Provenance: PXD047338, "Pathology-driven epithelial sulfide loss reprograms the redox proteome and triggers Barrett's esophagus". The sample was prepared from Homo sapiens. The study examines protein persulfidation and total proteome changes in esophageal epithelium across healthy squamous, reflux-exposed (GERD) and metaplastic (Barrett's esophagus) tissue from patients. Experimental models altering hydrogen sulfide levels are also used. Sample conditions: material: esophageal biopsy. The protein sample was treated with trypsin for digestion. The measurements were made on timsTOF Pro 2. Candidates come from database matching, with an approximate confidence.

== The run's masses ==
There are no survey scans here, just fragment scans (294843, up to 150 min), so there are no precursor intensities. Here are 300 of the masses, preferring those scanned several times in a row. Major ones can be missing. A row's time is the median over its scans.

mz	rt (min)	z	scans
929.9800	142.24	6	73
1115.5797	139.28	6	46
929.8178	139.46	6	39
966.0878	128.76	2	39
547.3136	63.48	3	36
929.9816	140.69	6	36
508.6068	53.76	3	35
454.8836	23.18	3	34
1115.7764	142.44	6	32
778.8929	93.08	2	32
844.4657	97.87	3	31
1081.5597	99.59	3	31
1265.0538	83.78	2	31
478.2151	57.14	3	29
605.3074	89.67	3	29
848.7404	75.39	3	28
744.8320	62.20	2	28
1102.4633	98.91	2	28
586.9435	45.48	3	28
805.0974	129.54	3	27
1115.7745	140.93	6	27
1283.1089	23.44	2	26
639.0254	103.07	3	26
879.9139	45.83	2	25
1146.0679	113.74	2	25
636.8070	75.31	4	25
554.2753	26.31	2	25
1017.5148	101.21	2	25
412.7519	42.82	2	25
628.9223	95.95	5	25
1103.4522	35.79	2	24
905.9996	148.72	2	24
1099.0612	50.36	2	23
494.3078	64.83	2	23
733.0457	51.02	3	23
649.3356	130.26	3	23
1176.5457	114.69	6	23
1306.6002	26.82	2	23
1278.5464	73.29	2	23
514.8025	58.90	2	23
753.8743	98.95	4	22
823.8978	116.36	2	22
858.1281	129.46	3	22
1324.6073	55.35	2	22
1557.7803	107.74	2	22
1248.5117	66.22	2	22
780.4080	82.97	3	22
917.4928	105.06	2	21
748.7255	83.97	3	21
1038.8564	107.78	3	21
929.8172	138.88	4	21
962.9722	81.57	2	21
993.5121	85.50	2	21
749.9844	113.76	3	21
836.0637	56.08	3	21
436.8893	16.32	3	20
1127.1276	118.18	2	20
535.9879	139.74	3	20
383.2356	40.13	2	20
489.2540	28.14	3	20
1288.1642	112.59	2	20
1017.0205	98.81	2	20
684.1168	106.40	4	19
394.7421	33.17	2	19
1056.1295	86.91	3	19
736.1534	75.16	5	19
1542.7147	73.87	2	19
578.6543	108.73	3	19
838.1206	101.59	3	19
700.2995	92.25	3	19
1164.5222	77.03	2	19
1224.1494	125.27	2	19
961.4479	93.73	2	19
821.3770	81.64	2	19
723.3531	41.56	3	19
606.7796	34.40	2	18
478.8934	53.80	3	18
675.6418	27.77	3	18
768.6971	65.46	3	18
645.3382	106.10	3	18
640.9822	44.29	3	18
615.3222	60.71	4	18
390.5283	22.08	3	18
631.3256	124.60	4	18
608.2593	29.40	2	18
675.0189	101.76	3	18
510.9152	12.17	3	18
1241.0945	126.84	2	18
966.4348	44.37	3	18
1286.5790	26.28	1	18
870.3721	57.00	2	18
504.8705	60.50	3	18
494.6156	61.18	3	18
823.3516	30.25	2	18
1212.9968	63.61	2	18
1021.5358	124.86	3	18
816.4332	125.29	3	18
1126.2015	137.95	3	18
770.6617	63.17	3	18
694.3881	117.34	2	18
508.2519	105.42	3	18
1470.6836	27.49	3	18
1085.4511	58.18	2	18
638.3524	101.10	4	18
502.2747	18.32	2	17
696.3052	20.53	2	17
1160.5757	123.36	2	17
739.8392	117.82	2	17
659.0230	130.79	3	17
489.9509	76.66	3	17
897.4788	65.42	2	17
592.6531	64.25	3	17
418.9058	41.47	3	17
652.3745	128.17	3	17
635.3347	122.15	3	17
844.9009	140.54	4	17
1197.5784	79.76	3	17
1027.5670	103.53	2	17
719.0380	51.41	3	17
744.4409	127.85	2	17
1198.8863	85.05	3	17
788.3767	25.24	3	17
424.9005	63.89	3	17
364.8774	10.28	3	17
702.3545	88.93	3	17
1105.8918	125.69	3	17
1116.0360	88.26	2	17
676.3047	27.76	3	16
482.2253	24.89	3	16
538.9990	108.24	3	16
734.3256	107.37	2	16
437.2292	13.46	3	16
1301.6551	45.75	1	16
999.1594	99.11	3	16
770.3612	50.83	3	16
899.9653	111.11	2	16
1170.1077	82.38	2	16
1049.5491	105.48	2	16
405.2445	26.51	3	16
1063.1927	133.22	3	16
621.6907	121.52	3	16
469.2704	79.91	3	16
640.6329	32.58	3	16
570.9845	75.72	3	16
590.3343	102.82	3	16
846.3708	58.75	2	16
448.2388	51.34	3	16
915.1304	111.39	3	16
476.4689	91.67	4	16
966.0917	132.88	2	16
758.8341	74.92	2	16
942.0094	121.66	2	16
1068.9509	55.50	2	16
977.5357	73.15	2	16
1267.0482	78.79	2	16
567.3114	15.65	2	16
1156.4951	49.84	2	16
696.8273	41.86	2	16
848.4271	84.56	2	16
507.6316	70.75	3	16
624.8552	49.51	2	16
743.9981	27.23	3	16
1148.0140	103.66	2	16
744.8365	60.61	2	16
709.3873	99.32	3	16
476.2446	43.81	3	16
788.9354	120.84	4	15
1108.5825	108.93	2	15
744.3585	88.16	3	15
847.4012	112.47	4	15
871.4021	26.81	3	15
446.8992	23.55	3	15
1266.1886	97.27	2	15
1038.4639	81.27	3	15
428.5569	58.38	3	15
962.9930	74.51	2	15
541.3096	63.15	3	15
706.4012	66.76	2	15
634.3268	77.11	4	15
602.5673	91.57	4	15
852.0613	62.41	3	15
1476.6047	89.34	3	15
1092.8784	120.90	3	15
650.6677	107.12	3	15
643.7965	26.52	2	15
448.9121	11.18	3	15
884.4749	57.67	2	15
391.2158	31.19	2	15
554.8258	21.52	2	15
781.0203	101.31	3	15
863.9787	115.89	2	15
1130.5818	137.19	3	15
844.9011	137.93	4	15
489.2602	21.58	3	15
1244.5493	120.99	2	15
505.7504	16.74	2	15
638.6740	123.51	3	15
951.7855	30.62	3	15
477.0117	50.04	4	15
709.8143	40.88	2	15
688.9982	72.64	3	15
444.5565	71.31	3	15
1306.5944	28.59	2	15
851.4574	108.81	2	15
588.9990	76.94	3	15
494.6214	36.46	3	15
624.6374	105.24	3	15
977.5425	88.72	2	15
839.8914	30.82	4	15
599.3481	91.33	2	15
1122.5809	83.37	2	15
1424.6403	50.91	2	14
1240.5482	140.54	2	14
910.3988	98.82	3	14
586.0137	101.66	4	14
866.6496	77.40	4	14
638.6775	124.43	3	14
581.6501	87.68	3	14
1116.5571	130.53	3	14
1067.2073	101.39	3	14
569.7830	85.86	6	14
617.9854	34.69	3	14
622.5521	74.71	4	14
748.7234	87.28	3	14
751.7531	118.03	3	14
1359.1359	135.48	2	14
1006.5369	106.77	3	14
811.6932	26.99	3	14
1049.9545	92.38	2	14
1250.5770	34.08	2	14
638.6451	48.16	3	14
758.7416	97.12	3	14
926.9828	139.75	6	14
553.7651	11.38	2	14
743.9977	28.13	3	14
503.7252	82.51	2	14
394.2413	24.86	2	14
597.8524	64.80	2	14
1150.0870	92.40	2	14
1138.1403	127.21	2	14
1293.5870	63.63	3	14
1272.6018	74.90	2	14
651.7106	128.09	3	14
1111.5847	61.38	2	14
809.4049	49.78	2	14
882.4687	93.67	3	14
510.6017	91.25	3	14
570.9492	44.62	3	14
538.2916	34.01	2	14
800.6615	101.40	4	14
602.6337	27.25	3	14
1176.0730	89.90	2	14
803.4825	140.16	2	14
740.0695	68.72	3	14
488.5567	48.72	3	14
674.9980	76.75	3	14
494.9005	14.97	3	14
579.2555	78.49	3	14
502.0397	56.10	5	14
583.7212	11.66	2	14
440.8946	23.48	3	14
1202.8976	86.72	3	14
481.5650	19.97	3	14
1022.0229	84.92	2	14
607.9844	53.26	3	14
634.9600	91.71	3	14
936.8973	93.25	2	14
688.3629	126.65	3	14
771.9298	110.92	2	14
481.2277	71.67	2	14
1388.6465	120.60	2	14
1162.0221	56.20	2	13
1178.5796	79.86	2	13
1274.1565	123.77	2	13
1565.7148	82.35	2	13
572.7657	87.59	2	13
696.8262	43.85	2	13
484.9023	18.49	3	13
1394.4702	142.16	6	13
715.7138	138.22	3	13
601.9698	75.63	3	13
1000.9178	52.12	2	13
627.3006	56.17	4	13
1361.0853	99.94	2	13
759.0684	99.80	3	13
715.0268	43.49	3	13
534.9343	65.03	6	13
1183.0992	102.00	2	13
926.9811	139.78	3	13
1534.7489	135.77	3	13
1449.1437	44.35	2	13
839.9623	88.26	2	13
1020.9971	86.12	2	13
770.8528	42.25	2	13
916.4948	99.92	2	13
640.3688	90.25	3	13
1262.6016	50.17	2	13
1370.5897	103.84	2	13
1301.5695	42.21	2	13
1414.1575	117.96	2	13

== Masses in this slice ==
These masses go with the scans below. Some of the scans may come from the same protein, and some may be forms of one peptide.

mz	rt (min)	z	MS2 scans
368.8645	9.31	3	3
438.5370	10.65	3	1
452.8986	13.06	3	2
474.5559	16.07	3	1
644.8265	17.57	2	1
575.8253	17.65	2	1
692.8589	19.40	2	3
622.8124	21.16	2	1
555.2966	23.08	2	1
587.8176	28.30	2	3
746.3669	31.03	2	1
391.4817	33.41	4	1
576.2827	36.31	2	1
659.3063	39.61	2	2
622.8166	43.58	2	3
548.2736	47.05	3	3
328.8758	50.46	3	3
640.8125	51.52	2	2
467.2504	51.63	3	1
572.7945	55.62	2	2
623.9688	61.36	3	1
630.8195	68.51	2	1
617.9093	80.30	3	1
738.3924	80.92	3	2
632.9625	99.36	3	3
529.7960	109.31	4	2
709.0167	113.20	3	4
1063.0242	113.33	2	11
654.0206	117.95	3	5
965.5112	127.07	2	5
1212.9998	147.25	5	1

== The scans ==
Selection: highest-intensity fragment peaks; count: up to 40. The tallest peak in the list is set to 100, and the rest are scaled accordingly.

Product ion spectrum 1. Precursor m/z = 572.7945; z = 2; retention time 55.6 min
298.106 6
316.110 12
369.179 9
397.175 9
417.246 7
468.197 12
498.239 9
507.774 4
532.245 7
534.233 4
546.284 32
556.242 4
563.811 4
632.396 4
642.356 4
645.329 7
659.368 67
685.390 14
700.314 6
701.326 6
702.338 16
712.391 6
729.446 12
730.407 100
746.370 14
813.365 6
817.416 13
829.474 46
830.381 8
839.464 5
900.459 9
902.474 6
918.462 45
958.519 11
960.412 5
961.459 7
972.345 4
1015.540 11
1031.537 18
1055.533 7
Leading candidate: EGEVALEELR
ID confidence: 99%
Fragment annotation:
ion	m/z
b3-H2O	298.106
b3	316.110
b4-H2O	397.175
y3	417.246
y4	546.284
y5	659.368
y6-H2O	712.391
y6	730.407
y7	829.474
y8	958.519
y9	1015.540
Likely interfering peptide: ILTATIENNR/2 at m/z 572.82, with y4 532.245, y5 645.329, y7 817.416, y8 918.462, y9 1031.537

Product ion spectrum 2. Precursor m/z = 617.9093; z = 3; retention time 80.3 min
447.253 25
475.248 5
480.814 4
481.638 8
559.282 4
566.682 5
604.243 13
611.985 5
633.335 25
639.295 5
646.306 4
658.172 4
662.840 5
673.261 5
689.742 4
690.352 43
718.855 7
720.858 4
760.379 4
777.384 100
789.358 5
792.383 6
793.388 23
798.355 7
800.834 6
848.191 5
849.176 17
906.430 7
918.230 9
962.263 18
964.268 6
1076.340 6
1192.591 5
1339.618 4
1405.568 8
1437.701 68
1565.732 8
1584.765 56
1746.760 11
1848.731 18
Leading candidate: EEEEEEEEEEEREK
ID confidence: 60%
Fragment annotation:
ion	m/z
y5	690.352

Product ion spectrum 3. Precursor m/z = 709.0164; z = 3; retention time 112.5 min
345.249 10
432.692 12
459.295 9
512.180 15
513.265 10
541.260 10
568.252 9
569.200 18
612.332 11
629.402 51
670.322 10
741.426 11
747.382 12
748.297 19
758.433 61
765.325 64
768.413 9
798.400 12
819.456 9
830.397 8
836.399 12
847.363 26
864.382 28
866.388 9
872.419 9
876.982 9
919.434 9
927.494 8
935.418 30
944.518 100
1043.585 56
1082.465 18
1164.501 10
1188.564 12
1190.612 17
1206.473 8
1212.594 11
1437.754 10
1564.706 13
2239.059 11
Leading candidate: YM(ox)NSGPVVAM(ox)VWEGLNVVK
ID confidence: 99%
Fragment annotation:
ion	m/z
y3	345.249
y4	459.295
b4	512.180
b5	569.200
y6	629.402
y7-NH3	741.426
b7-NH3	748.297
y7	758.433
b7	765.325
a8	836.399
b8-NH3	847.363
b8	864.382
y8-NH3	927.494
b9	935.418
y8	944.518
y9	1043.585
b10	1082.465
b11-NH3	1164.501
y10	1190.612

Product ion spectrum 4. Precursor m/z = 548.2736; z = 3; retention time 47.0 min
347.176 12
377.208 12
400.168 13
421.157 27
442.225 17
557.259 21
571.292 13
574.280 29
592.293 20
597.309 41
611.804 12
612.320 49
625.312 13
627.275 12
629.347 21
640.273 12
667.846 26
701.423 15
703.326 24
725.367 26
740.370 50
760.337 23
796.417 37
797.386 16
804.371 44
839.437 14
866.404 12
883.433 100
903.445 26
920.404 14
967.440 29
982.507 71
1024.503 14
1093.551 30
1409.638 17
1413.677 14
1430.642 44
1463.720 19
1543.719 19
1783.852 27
Leading candidate: LTGAIM(ox)HYGNM(ox)KFK
ID confidence: 60%
Fragment annotation:
ion	m/z
b7	740.370
y7-CH4SO	839.437
b8	903.445
Likely interfering peptide: YQELQVSAQLHGDR/3 at m/z 548.61, with y5 597.309, y6 725.367, y8 883.433, y9 982.507

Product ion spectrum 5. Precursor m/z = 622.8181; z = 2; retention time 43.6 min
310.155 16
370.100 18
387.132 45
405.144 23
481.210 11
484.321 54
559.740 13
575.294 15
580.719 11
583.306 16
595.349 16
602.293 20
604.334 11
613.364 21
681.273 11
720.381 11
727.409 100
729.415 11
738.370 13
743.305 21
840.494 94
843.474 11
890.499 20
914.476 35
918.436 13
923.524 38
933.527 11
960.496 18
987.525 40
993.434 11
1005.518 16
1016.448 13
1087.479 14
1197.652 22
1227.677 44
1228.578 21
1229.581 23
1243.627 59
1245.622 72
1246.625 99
Leading candidate: EQM(ox)LNEPLVR
ID confidence: 99%
Fragment annotation:
ion	m/z
b3-H2O	387.132
b3	405.144
y4	484.321
y5-H2O	595.349
y5	613.364
y6	727.409
b6-H2O	743.305
y7	840.494
y8-CH4SO	923.524
y8	987.525

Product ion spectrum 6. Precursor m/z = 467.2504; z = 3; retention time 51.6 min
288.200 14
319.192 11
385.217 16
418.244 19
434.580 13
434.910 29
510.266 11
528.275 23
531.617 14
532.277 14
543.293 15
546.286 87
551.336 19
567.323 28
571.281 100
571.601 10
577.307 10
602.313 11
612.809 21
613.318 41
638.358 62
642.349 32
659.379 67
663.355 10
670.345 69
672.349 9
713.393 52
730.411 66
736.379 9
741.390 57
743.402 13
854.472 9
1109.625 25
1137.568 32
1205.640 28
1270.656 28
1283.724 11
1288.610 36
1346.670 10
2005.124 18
Relative to scan 1, the neutral mass is about 255.15 Da heavier. Recurring here: scan 1's y4, y5 and y6.
Leading candidate: VREGEVALEELR
ID confidence: 90%
Fragment annotation:
ion	m/z
y2	288.200
b3	385.217
y4-H2O	528.275
y4	546.286
b5	571.281
b11++	613.318
y5-NH3	642.349
y5	659.379
b6	670.345
y6-NH3	713.393
y6	730.411
b7	741.390
b8	854.472

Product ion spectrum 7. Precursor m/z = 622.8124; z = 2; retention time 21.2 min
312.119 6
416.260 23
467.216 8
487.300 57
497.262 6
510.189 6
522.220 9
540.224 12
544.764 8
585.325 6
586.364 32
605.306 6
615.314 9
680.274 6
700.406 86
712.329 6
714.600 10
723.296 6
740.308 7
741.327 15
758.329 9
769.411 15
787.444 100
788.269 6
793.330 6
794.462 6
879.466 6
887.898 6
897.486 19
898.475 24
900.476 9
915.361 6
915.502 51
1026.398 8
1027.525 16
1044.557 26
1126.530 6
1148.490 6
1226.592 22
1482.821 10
Leading candidate: EAEQSNVALQR
ID confidence: 99%
Fragment annotation:
ion	m/z
b3-H2O	312.119
y3	416.260
y4	487.300
y5	586.364
y6	700.406
b7-H2O	740.308
b7	758.329
y7	787.444
y8-H2O	897.486
y8-NH3	898.475
y8	915.502
y9-NH3	1027.525
y9	1044.557

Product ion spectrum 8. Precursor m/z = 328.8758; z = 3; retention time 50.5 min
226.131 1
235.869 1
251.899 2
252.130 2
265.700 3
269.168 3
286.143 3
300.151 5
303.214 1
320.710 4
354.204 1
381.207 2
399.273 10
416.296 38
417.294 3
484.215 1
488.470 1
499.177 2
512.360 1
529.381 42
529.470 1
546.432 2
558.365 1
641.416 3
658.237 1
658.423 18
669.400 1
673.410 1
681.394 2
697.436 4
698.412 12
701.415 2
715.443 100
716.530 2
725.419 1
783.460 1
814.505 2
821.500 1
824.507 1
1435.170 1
Leading candidate: GLVGEIIKR
ID confidence: 99%
Fragment annotation:
ion	m/z
y2	303.214
y5-H2O++	320.710
y3-NH3	399.273
y3	416.296
y4	529.381
y5	658.423
y6-H2O	697.436
y6-NH3	698.412
y6	715.443
y7	814.505

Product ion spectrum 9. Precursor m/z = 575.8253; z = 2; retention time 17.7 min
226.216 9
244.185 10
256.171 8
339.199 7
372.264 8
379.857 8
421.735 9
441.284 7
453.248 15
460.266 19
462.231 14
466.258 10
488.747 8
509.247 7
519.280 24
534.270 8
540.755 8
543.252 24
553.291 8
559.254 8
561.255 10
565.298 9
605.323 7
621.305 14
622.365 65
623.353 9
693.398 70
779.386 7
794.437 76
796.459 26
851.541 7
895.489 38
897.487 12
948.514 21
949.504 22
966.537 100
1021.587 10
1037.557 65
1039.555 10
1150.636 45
Leading candidate: IAATTAYSKPK
ID confidence: 99%
Fragment annotation:
ion	m/z
b4-H2O	339.199
y3	372.264
y4-H2O	441.284
y10++	519.280
y5-NH3	605.323
y5	622.365
y6	693.398
b8	779.386
y7	794.437
y8	895.489
y9-H2O	948.514
y9-NH3	949.504
y9	966.537
y10	1037.557

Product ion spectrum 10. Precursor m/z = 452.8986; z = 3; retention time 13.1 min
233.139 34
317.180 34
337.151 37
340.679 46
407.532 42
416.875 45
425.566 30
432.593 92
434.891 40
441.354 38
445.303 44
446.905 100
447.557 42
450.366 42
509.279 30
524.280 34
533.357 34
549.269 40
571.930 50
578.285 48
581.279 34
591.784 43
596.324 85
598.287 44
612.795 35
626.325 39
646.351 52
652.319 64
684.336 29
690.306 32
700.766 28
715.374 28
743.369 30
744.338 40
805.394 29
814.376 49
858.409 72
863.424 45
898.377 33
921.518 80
Leading candidate: unknown

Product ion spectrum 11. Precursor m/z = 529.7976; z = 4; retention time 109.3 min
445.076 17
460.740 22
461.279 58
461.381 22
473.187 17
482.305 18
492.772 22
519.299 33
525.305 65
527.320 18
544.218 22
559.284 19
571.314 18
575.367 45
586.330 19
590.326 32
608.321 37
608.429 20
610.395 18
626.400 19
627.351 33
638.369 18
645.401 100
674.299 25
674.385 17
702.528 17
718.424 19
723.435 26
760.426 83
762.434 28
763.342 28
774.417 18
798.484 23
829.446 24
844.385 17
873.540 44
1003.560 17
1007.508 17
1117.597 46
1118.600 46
Leading candidate: EKAPSIIFIDELDAIGTKR
ID confidence: 60%
Fragment annotation:
ion	m/z
y4	461.279
internal-DELD	473.187
y9-H2O++	492.772
y6	645.401
y7	760.426
y10	1117.597
y10 M+1	1118.600

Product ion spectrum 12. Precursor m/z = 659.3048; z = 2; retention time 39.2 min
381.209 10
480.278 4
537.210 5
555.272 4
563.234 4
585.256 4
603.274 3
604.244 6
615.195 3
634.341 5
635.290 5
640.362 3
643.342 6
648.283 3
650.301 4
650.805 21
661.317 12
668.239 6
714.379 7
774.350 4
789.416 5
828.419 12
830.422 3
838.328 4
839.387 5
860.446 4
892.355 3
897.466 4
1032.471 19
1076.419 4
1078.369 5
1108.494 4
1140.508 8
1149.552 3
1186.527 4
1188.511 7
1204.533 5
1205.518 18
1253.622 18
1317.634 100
Leading candidate: IGDGM(ox)NAYVAYK
ID confidence: 99%
Fragment annotation:
ion	m/z
y3	381.209
y4	480.278
b6	604.244
y5	643.342
parent-H2O++	650.301
parent-NH3++	650.805
y6	714.379
y7	828.419
b8	838.328
y9	1032.471
y11-H2O	1186.527
y11	1204.533

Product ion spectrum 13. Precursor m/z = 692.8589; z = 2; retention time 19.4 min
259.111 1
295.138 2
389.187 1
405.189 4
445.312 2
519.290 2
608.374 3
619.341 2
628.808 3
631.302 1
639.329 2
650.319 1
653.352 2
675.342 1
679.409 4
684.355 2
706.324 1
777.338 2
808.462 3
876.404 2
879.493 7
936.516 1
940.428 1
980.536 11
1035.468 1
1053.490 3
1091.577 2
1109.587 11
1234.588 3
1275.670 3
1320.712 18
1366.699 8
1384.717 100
Leading candidate: M(ox)KETAEAYLGKK
ID confidence: 99%
Fragment annotation:
ion	m/z
b2-NH3	259.111
y4	445.312
y5	608.374
y11++	619.341
y6	679.409
parent-NH3++	684.355
b7	777.338
y7	808.462
b8-CH4SO	876.404
y8	879.493
y9	980.536
b9-H2O	1035.468
b9	1053.490
y10-H2O	1091.577
y10	1109.587
parent	1384.717

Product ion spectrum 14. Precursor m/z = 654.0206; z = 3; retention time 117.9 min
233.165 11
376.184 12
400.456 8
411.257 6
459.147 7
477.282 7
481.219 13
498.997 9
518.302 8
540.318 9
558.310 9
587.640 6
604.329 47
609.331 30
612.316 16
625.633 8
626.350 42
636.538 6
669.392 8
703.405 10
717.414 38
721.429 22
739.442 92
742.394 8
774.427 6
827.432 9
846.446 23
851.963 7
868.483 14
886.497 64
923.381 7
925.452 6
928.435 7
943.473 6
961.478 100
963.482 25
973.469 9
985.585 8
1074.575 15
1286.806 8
Leading candidate: EKAPSIIFIDELDAIGTK
ID confidence: 90%
Fragment annotation:
ion	m/z
internal-FID	376.184
internal-PSII	411.257
y6	604.329
b6-NH3	609.331
b6	626.350
y7	717.414
b7-H2O	721.429
b7	739.442
y8	846.446
y16++	851.963
b8-H2O	868.483
b8	886.497
y9-H2O	943.473
y9	961.478
y10	1074.575

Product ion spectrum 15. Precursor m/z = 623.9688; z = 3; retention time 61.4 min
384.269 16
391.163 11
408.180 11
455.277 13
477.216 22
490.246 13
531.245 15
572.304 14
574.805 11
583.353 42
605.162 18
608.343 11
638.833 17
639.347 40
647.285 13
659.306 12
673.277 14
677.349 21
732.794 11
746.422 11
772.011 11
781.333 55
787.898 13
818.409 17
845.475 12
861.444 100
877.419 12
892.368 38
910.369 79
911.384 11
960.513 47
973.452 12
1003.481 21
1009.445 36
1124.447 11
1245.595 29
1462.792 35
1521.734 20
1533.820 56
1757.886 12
Leading candidate: none found

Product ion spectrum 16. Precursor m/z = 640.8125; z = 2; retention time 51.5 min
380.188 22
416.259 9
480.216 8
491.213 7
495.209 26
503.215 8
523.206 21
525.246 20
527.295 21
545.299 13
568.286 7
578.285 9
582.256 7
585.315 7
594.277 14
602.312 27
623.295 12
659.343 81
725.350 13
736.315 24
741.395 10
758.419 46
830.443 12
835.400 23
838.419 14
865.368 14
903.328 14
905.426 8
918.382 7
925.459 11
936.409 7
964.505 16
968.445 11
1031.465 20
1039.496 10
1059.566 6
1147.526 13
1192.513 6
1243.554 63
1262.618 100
Leading candidate: VNVDAVGGEALGR with an aluminium ion in place of three protons (+23.958 Da) (unlocalised)
ID confidence: 90%
Fragment annotation:
ion	m/z
y4	416.259
a5	495.209
b5	523.206
y11-H2O++	525.246
y5-H2O	527.295
y5	545.299
y6	602.312
y7	659.343
b8	736.315
y8-NH3	741.395
y8	758.419
b9	865.368
b10-H2O	918.382
b10	936.409
y10	968.445
b11-H2O	1031.465

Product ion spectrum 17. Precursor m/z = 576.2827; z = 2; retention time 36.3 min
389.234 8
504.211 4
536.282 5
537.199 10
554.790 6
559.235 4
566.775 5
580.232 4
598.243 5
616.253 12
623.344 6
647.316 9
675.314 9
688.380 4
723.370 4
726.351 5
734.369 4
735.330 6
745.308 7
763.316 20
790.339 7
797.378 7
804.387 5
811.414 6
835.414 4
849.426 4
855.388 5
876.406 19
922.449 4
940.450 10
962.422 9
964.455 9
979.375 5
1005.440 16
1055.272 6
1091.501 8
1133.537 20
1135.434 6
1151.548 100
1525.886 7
Leading candidate: unidentified

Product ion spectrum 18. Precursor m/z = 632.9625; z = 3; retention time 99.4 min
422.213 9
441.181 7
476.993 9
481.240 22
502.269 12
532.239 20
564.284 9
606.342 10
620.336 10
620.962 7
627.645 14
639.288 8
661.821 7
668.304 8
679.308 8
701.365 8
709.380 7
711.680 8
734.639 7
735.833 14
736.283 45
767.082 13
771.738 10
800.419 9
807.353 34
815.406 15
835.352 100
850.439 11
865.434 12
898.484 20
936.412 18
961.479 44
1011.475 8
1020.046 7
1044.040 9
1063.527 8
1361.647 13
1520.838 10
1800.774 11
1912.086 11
Leading candidate: DYREDGVTPYM(ox)IFFK
ID confidence: 85%
Fragment annotation:
ion	m/z
y7++	481.240
internal-PYM(ox)IF	668.304
y5	701.365
b6	736.283
a7	807.353
b7	835.352
y7	961.479

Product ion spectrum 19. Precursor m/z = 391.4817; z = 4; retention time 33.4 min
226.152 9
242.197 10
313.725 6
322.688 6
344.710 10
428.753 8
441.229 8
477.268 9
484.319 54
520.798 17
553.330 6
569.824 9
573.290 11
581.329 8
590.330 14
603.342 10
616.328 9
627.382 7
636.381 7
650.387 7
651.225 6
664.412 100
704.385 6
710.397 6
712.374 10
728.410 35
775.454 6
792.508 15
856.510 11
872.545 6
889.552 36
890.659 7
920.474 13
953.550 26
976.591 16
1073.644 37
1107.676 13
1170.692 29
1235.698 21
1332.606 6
Leading candidate: ISKPPSPKPM(ox)PVIR
ID confidence: 90%
Fragment annotation:
ion	m/z
y7++	428.753
y4	484.319
y9++	520.798
y6-CH4SO	664.412
y6	728.410
y7-CH4SO	792.508
y7	856.510
y8-CH4SO	889.552
y8	953.550
y9-CH4SO	976.591
y10-CH4SO	1073.644
y11-CH4SO	1170.692

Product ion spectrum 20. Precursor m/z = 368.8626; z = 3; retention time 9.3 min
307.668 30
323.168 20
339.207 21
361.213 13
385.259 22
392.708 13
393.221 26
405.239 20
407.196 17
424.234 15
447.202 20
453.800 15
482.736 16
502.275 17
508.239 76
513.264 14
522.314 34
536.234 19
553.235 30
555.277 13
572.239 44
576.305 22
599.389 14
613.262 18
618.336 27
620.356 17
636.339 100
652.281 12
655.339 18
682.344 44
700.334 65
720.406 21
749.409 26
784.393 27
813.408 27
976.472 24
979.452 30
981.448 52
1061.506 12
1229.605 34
Leading candidate: KYIKDYM(ox)K
ID confidence: 90%
Fragment annotation:
ion	m/z
y4-CH4SO	508.239
y4	572.239
y5-CH4SO	636.339
y5	700.334
y6	813.408
y7	976.472

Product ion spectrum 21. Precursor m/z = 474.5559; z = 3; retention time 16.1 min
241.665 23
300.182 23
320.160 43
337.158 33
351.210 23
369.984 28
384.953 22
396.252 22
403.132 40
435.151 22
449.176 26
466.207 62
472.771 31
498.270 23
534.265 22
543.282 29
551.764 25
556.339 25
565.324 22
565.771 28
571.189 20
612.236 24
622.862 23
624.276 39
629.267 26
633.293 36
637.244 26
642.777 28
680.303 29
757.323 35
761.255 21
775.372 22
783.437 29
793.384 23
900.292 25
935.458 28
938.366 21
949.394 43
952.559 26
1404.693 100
Leading candidate: QAHLTNQYM(diox)QR
ID confidence: 90%
Fragment annotation:
ion	m/z
b3	337.158
y3-NH3	449.176
y3	466.207
b5-NH3	534.265
y4-NH3	612.236
b10++	624.276
y4	629.267
y5	757.323
b7-H2O	775.372
b7	793.384

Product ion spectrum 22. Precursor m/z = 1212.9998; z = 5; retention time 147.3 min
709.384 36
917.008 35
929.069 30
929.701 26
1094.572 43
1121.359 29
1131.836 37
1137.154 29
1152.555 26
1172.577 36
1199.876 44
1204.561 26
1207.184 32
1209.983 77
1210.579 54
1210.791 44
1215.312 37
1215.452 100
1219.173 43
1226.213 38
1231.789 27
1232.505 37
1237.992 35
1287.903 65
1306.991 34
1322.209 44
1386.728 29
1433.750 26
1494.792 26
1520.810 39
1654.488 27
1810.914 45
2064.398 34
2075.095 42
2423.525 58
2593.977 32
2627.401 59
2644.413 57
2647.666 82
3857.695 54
Leading candidate: unidentified

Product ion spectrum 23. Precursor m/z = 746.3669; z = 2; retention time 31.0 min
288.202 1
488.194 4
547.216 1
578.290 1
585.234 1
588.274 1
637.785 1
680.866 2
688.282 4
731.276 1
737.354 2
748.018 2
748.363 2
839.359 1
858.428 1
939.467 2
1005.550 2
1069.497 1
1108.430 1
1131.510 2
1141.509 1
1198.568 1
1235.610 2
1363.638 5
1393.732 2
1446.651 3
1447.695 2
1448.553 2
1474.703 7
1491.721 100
Leading candidate: KDEDPENKIEFK
ID confidence: 90%
Fragment annotation:
ion	m/z
b4	488.194
parent-H2O++	737.354
b9	1069.497
b10	1198.568
y11	1363.638

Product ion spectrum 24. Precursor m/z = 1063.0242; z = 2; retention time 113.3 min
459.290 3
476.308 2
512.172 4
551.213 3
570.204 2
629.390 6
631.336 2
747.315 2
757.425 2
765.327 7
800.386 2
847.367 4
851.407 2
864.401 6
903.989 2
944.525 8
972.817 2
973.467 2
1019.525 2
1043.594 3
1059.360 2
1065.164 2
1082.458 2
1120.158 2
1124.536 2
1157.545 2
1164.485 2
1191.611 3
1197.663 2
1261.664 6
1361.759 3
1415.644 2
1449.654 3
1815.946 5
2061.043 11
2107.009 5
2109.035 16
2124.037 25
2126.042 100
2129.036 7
Same neutral mass as scan 3, in a different charge state. Recurring here: scan 3's b4, b7, b8, b10, y4, y6, y8 and y9.
Leading candidate: YM(ox)NSGPVVAM(ox)VWEGLNVVK
ID confidence: 90%
Fragment annotation:
ion	m/z
y4	459.290
b4	512.172
y6	629.390
y11++	631.336
b7-H2O	747.315
b7	765.327
b8-NH3	847.367
b8	864.401
y8	944.525
y9	1043.594
b10	1082.458
b11-NH3	1164.485
y11-CH4SO	1197.663
y11	1261.664

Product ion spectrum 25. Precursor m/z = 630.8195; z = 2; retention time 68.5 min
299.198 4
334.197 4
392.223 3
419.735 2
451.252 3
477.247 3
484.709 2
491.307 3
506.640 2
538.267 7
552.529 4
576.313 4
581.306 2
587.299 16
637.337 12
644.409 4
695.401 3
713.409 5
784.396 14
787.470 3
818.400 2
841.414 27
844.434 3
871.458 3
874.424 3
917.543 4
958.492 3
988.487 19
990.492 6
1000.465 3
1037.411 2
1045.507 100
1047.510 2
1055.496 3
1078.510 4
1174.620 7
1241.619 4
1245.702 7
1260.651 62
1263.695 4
Leading candidate: SKGFGFVSFER
ID confidence: 99%
Fragment annotation:
ion	m/z
b5	477.247
y4	538.267
y10++	587.299
y5	637.337
y6	784.396
y7	841.414
y8	988.487
y9	1045.507

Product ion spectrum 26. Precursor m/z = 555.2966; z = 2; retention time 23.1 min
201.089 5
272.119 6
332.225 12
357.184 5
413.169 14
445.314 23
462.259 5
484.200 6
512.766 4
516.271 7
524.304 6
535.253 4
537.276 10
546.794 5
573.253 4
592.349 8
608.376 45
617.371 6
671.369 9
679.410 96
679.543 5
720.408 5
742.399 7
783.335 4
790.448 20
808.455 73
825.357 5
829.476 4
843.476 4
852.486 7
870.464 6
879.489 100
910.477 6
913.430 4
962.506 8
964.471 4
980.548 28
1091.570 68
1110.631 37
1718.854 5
Against scan 13, the neutral mass is about 275.12 Da lighter. Shared peaks include scan 13's y4, y5, y6, y7, y8 and y9.
Leading candidate: ETAEAYLGKK
ID confidence: 99%
Fragment annotation:
ion	m/z
y3	332.225
b4-H2O	413.169
y4	445.314
b5-H2O	484.200
y5	608.376
y6	679.410
y7-H2O	790.448
y7	808.455
y8	879.489
y9	980.548

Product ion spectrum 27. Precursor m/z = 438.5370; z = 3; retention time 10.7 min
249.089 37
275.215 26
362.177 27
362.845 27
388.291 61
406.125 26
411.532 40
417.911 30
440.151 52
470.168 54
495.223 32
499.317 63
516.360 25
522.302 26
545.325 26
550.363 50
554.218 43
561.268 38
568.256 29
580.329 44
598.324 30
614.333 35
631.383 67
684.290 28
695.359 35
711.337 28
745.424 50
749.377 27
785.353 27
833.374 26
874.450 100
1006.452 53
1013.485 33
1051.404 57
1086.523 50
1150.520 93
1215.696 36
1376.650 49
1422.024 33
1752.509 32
Leading candidate: YM(ox)EENDQLKK
ID confidence: 99%
Fragment annotation:
ion	m/z
y3	388.291
b3	440.151
y4-NH3	499.317
y4	516.360
y5	631.383
y6	745.424
y7	874.450
y9	1150.520

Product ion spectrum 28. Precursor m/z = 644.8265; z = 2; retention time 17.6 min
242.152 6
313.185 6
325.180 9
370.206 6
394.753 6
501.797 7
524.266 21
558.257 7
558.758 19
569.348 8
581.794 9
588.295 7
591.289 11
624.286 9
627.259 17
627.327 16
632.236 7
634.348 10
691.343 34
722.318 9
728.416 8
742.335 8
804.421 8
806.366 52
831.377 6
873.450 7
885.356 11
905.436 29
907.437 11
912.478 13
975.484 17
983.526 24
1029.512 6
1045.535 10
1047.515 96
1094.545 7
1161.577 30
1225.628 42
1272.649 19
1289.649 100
Leading candidate: LQAAVDGPM(ox)DKK
ID confidence: 99%
Fragment annotation:
ion	m/z
b2	242.152
b3	313.185
internal-QAAV	370.206
y10++	524.266
y11++	588.295
y6	691.343
y7	806.366
y8	905.436
y9-CH4SO	912.478
y10-H2O	1029.512
y10	1047.515

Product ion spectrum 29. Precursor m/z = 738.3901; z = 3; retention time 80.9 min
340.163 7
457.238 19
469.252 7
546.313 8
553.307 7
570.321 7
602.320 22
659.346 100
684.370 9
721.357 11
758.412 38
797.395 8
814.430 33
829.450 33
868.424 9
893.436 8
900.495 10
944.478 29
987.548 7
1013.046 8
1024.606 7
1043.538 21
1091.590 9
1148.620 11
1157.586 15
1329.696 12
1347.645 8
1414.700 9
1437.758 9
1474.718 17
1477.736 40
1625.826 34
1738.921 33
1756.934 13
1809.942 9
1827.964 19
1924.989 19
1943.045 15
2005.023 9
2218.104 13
Leading candidate: TAVNALW(ox)GKVNVDAVGGEALGR
ID confidence: 30%
Fragment annotation:
ion	m/z
b5	457.238
b6	570.321
y6	602.320
y7	659.346
y14-NH3++	684.370
y8	758.412
y9	829.450
y10	944.478
y11	1043.538
y12	1157.586
b14-H2O	1437.758
y16-H2O	1625.826
y17-H2O	1738.921
y17	1756.934
y18-H2O	1809.942
y18	1827.964
y19-NH3	1924.989

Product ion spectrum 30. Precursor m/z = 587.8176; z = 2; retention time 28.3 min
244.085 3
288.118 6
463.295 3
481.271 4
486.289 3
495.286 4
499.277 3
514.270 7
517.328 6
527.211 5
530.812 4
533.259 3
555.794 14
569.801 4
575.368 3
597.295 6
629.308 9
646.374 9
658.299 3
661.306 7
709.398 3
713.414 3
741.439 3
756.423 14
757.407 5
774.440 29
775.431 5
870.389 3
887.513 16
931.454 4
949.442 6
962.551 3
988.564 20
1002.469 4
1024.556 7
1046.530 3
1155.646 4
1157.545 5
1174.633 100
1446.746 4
Leading candidate: DATIQELKEK
ID confidence: 99%
Fragment annotation:
ion	m/z
b3	288.118
y4	517.328
y5	646.374
b6	658.299
y6-H2O	756.423
y6-NH3	757.407
y6	774.440
y7	887.513
y8	988.564
parent	1174.633

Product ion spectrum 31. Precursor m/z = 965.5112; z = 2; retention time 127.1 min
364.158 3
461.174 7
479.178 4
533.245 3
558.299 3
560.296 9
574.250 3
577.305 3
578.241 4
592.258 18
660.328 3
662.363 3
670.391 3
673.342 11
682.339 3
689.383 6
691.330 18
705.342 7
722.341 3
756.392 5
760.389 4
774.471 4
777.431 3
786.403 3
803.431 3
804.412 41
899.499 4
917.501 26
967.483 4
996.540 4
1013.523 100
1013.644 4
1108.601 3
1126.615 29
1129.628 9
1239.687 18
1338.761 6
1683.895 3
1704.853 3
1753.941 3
Leading candidate: VHQDTYIRIVLENSSR
ID confidence: 90%
Fragment annotation:
ion	m/z
y5-H2O	574.250
y5	592.258
y6	705.342
y7-H2O	786.403
y7	804.412
y8-H2O	899.499
y8	917.501
b8	1013.523
b9-H2O	1108.601
b9	1126.615
b11	1338.761

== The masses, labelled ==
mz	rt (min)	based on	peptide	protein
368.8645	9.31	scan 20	KYIKDYM(ox)K	TPT1 (or a close relative)
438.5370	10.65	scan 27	YM(ox)EENDQLKK	BCAP31
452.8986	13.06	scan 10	not assigned	-
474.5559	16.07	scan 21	QAHLTNQYM(diox)QR	PABPC1
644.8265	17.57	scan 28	LQAAVDGPM(ox)DKK	BCAP31
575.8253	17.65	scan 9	IAATTAYSKPK	MAP3K7
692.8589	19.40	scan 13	M(ox)KETAEAYLGKK	HSPA5
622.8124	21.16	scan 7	EAEQSNVALQR	TUFT1
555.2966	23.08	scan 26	ETAEAYLGKK	HSPA5
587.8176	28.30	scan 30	DATIQELKEK	TUFT1
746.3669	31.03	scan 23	KDEDPENKIEFK	IK
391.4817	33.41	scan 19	ISKPPSPKPM(ox)PVIR	TUFT1
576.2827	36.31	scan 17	not assigned	-
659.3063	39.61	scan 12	IGDGM(ox)NAYVAYK	SNX1
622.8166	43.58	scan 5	EQM(ox)LNEPLVR	GAN
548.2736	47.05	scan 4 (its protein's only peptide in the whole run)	LTGAIM(ox)HYGNM(ox)KFK (uncertain)	MYH6, if the peptide is right (rests on one peptide)
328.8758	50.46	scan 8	GLVGEIIKR	NME2 (or a close relative)
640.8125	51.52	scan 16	VNVDAVGGEALGR + an aluminium ion in place of three protons (+23.958 Da) (site open)	HBD (or a close relative)
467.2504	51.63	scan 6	VREGEVALEELR	TUFT1
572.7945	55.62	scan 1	EGEVALEELR	TUFT1
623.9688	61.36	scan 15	not assigned	-
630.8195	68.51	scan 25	SKGFGFVSFER	PABPC1 (or a close relative)
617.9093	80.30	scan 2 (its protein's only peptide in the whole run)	EEEEEEEEEEEREK (uncertain)	PODXL2, if the peptide is right (rests on one peptide)
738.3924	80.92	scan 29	TAVNALW(ox)GKVNVDAVGGEALGR (only a guess)	HBD (or a close relative), if the peptide is right
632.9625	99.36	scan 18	DYREDGVTPYM(ox)IFFK	TPT1
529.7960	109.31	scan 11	EKAPSIIFIDELDAIGTKR (uncertain)	PSMC3, if the peptide is right
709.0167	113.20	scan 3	YM(ox)NSGPVVAM(ox)VWEGLNVVK	NME2 (or a close relative)
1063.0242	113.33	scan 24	YM(ox)NSGPVVAM(ox)VWEGLNVVK	NME2 (or a close relative)
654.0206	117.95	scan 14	EKAPSIIFIDELDAIGTK	PSMC3
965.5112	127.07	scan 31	VHQDTYIRIVLENSSR	ELMO2
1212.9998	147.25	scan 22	not assigned	-

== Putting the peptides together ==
- Scans 1, 6, 7, 19 and 30: 5 peptides of Tuftelin (TUFT1, Q9NNX1). These scans cover residues 207-217, 250-261, 320-329 and 373-386 of its 390 residues.
- Scans 3, 8 and 24: 2 peptides of Isoform 3 of Nucleoside diphosphate kinase B (NME2, P22392-2). These scans cover residues 19-27 and 182-200 of its 267 residues. Each could also come from a close relative.
- Scans 13 and 26: 2 peptides of Endoplasmic reticulum chaperone BiP (HSPA5, P11021). These scans cover residues 153-164 of its 654 residues.
- Scans 18 and 20: 2 peptides of Translationally-controlled tumor protein (TPT1, P13693). These scans cover residues 90-97 and 150-164 of its 172 residues. 1 of the peptides could also come from a close relative.
- Scans 21 and 25: 2 peptides of Polyadenylate-binding protein 1 (PABPC1, P11940). These scans cover residues 230-240 and 375-385 of its 636 residues. 1 of the peptides could also come from a close relative.
- Scans 27 and 28: 2 peptides of B-cell receptor-associated protein 31 (BCAP31, P51572). These scans cover residues 150-159 and 233-244 of its 246 residues.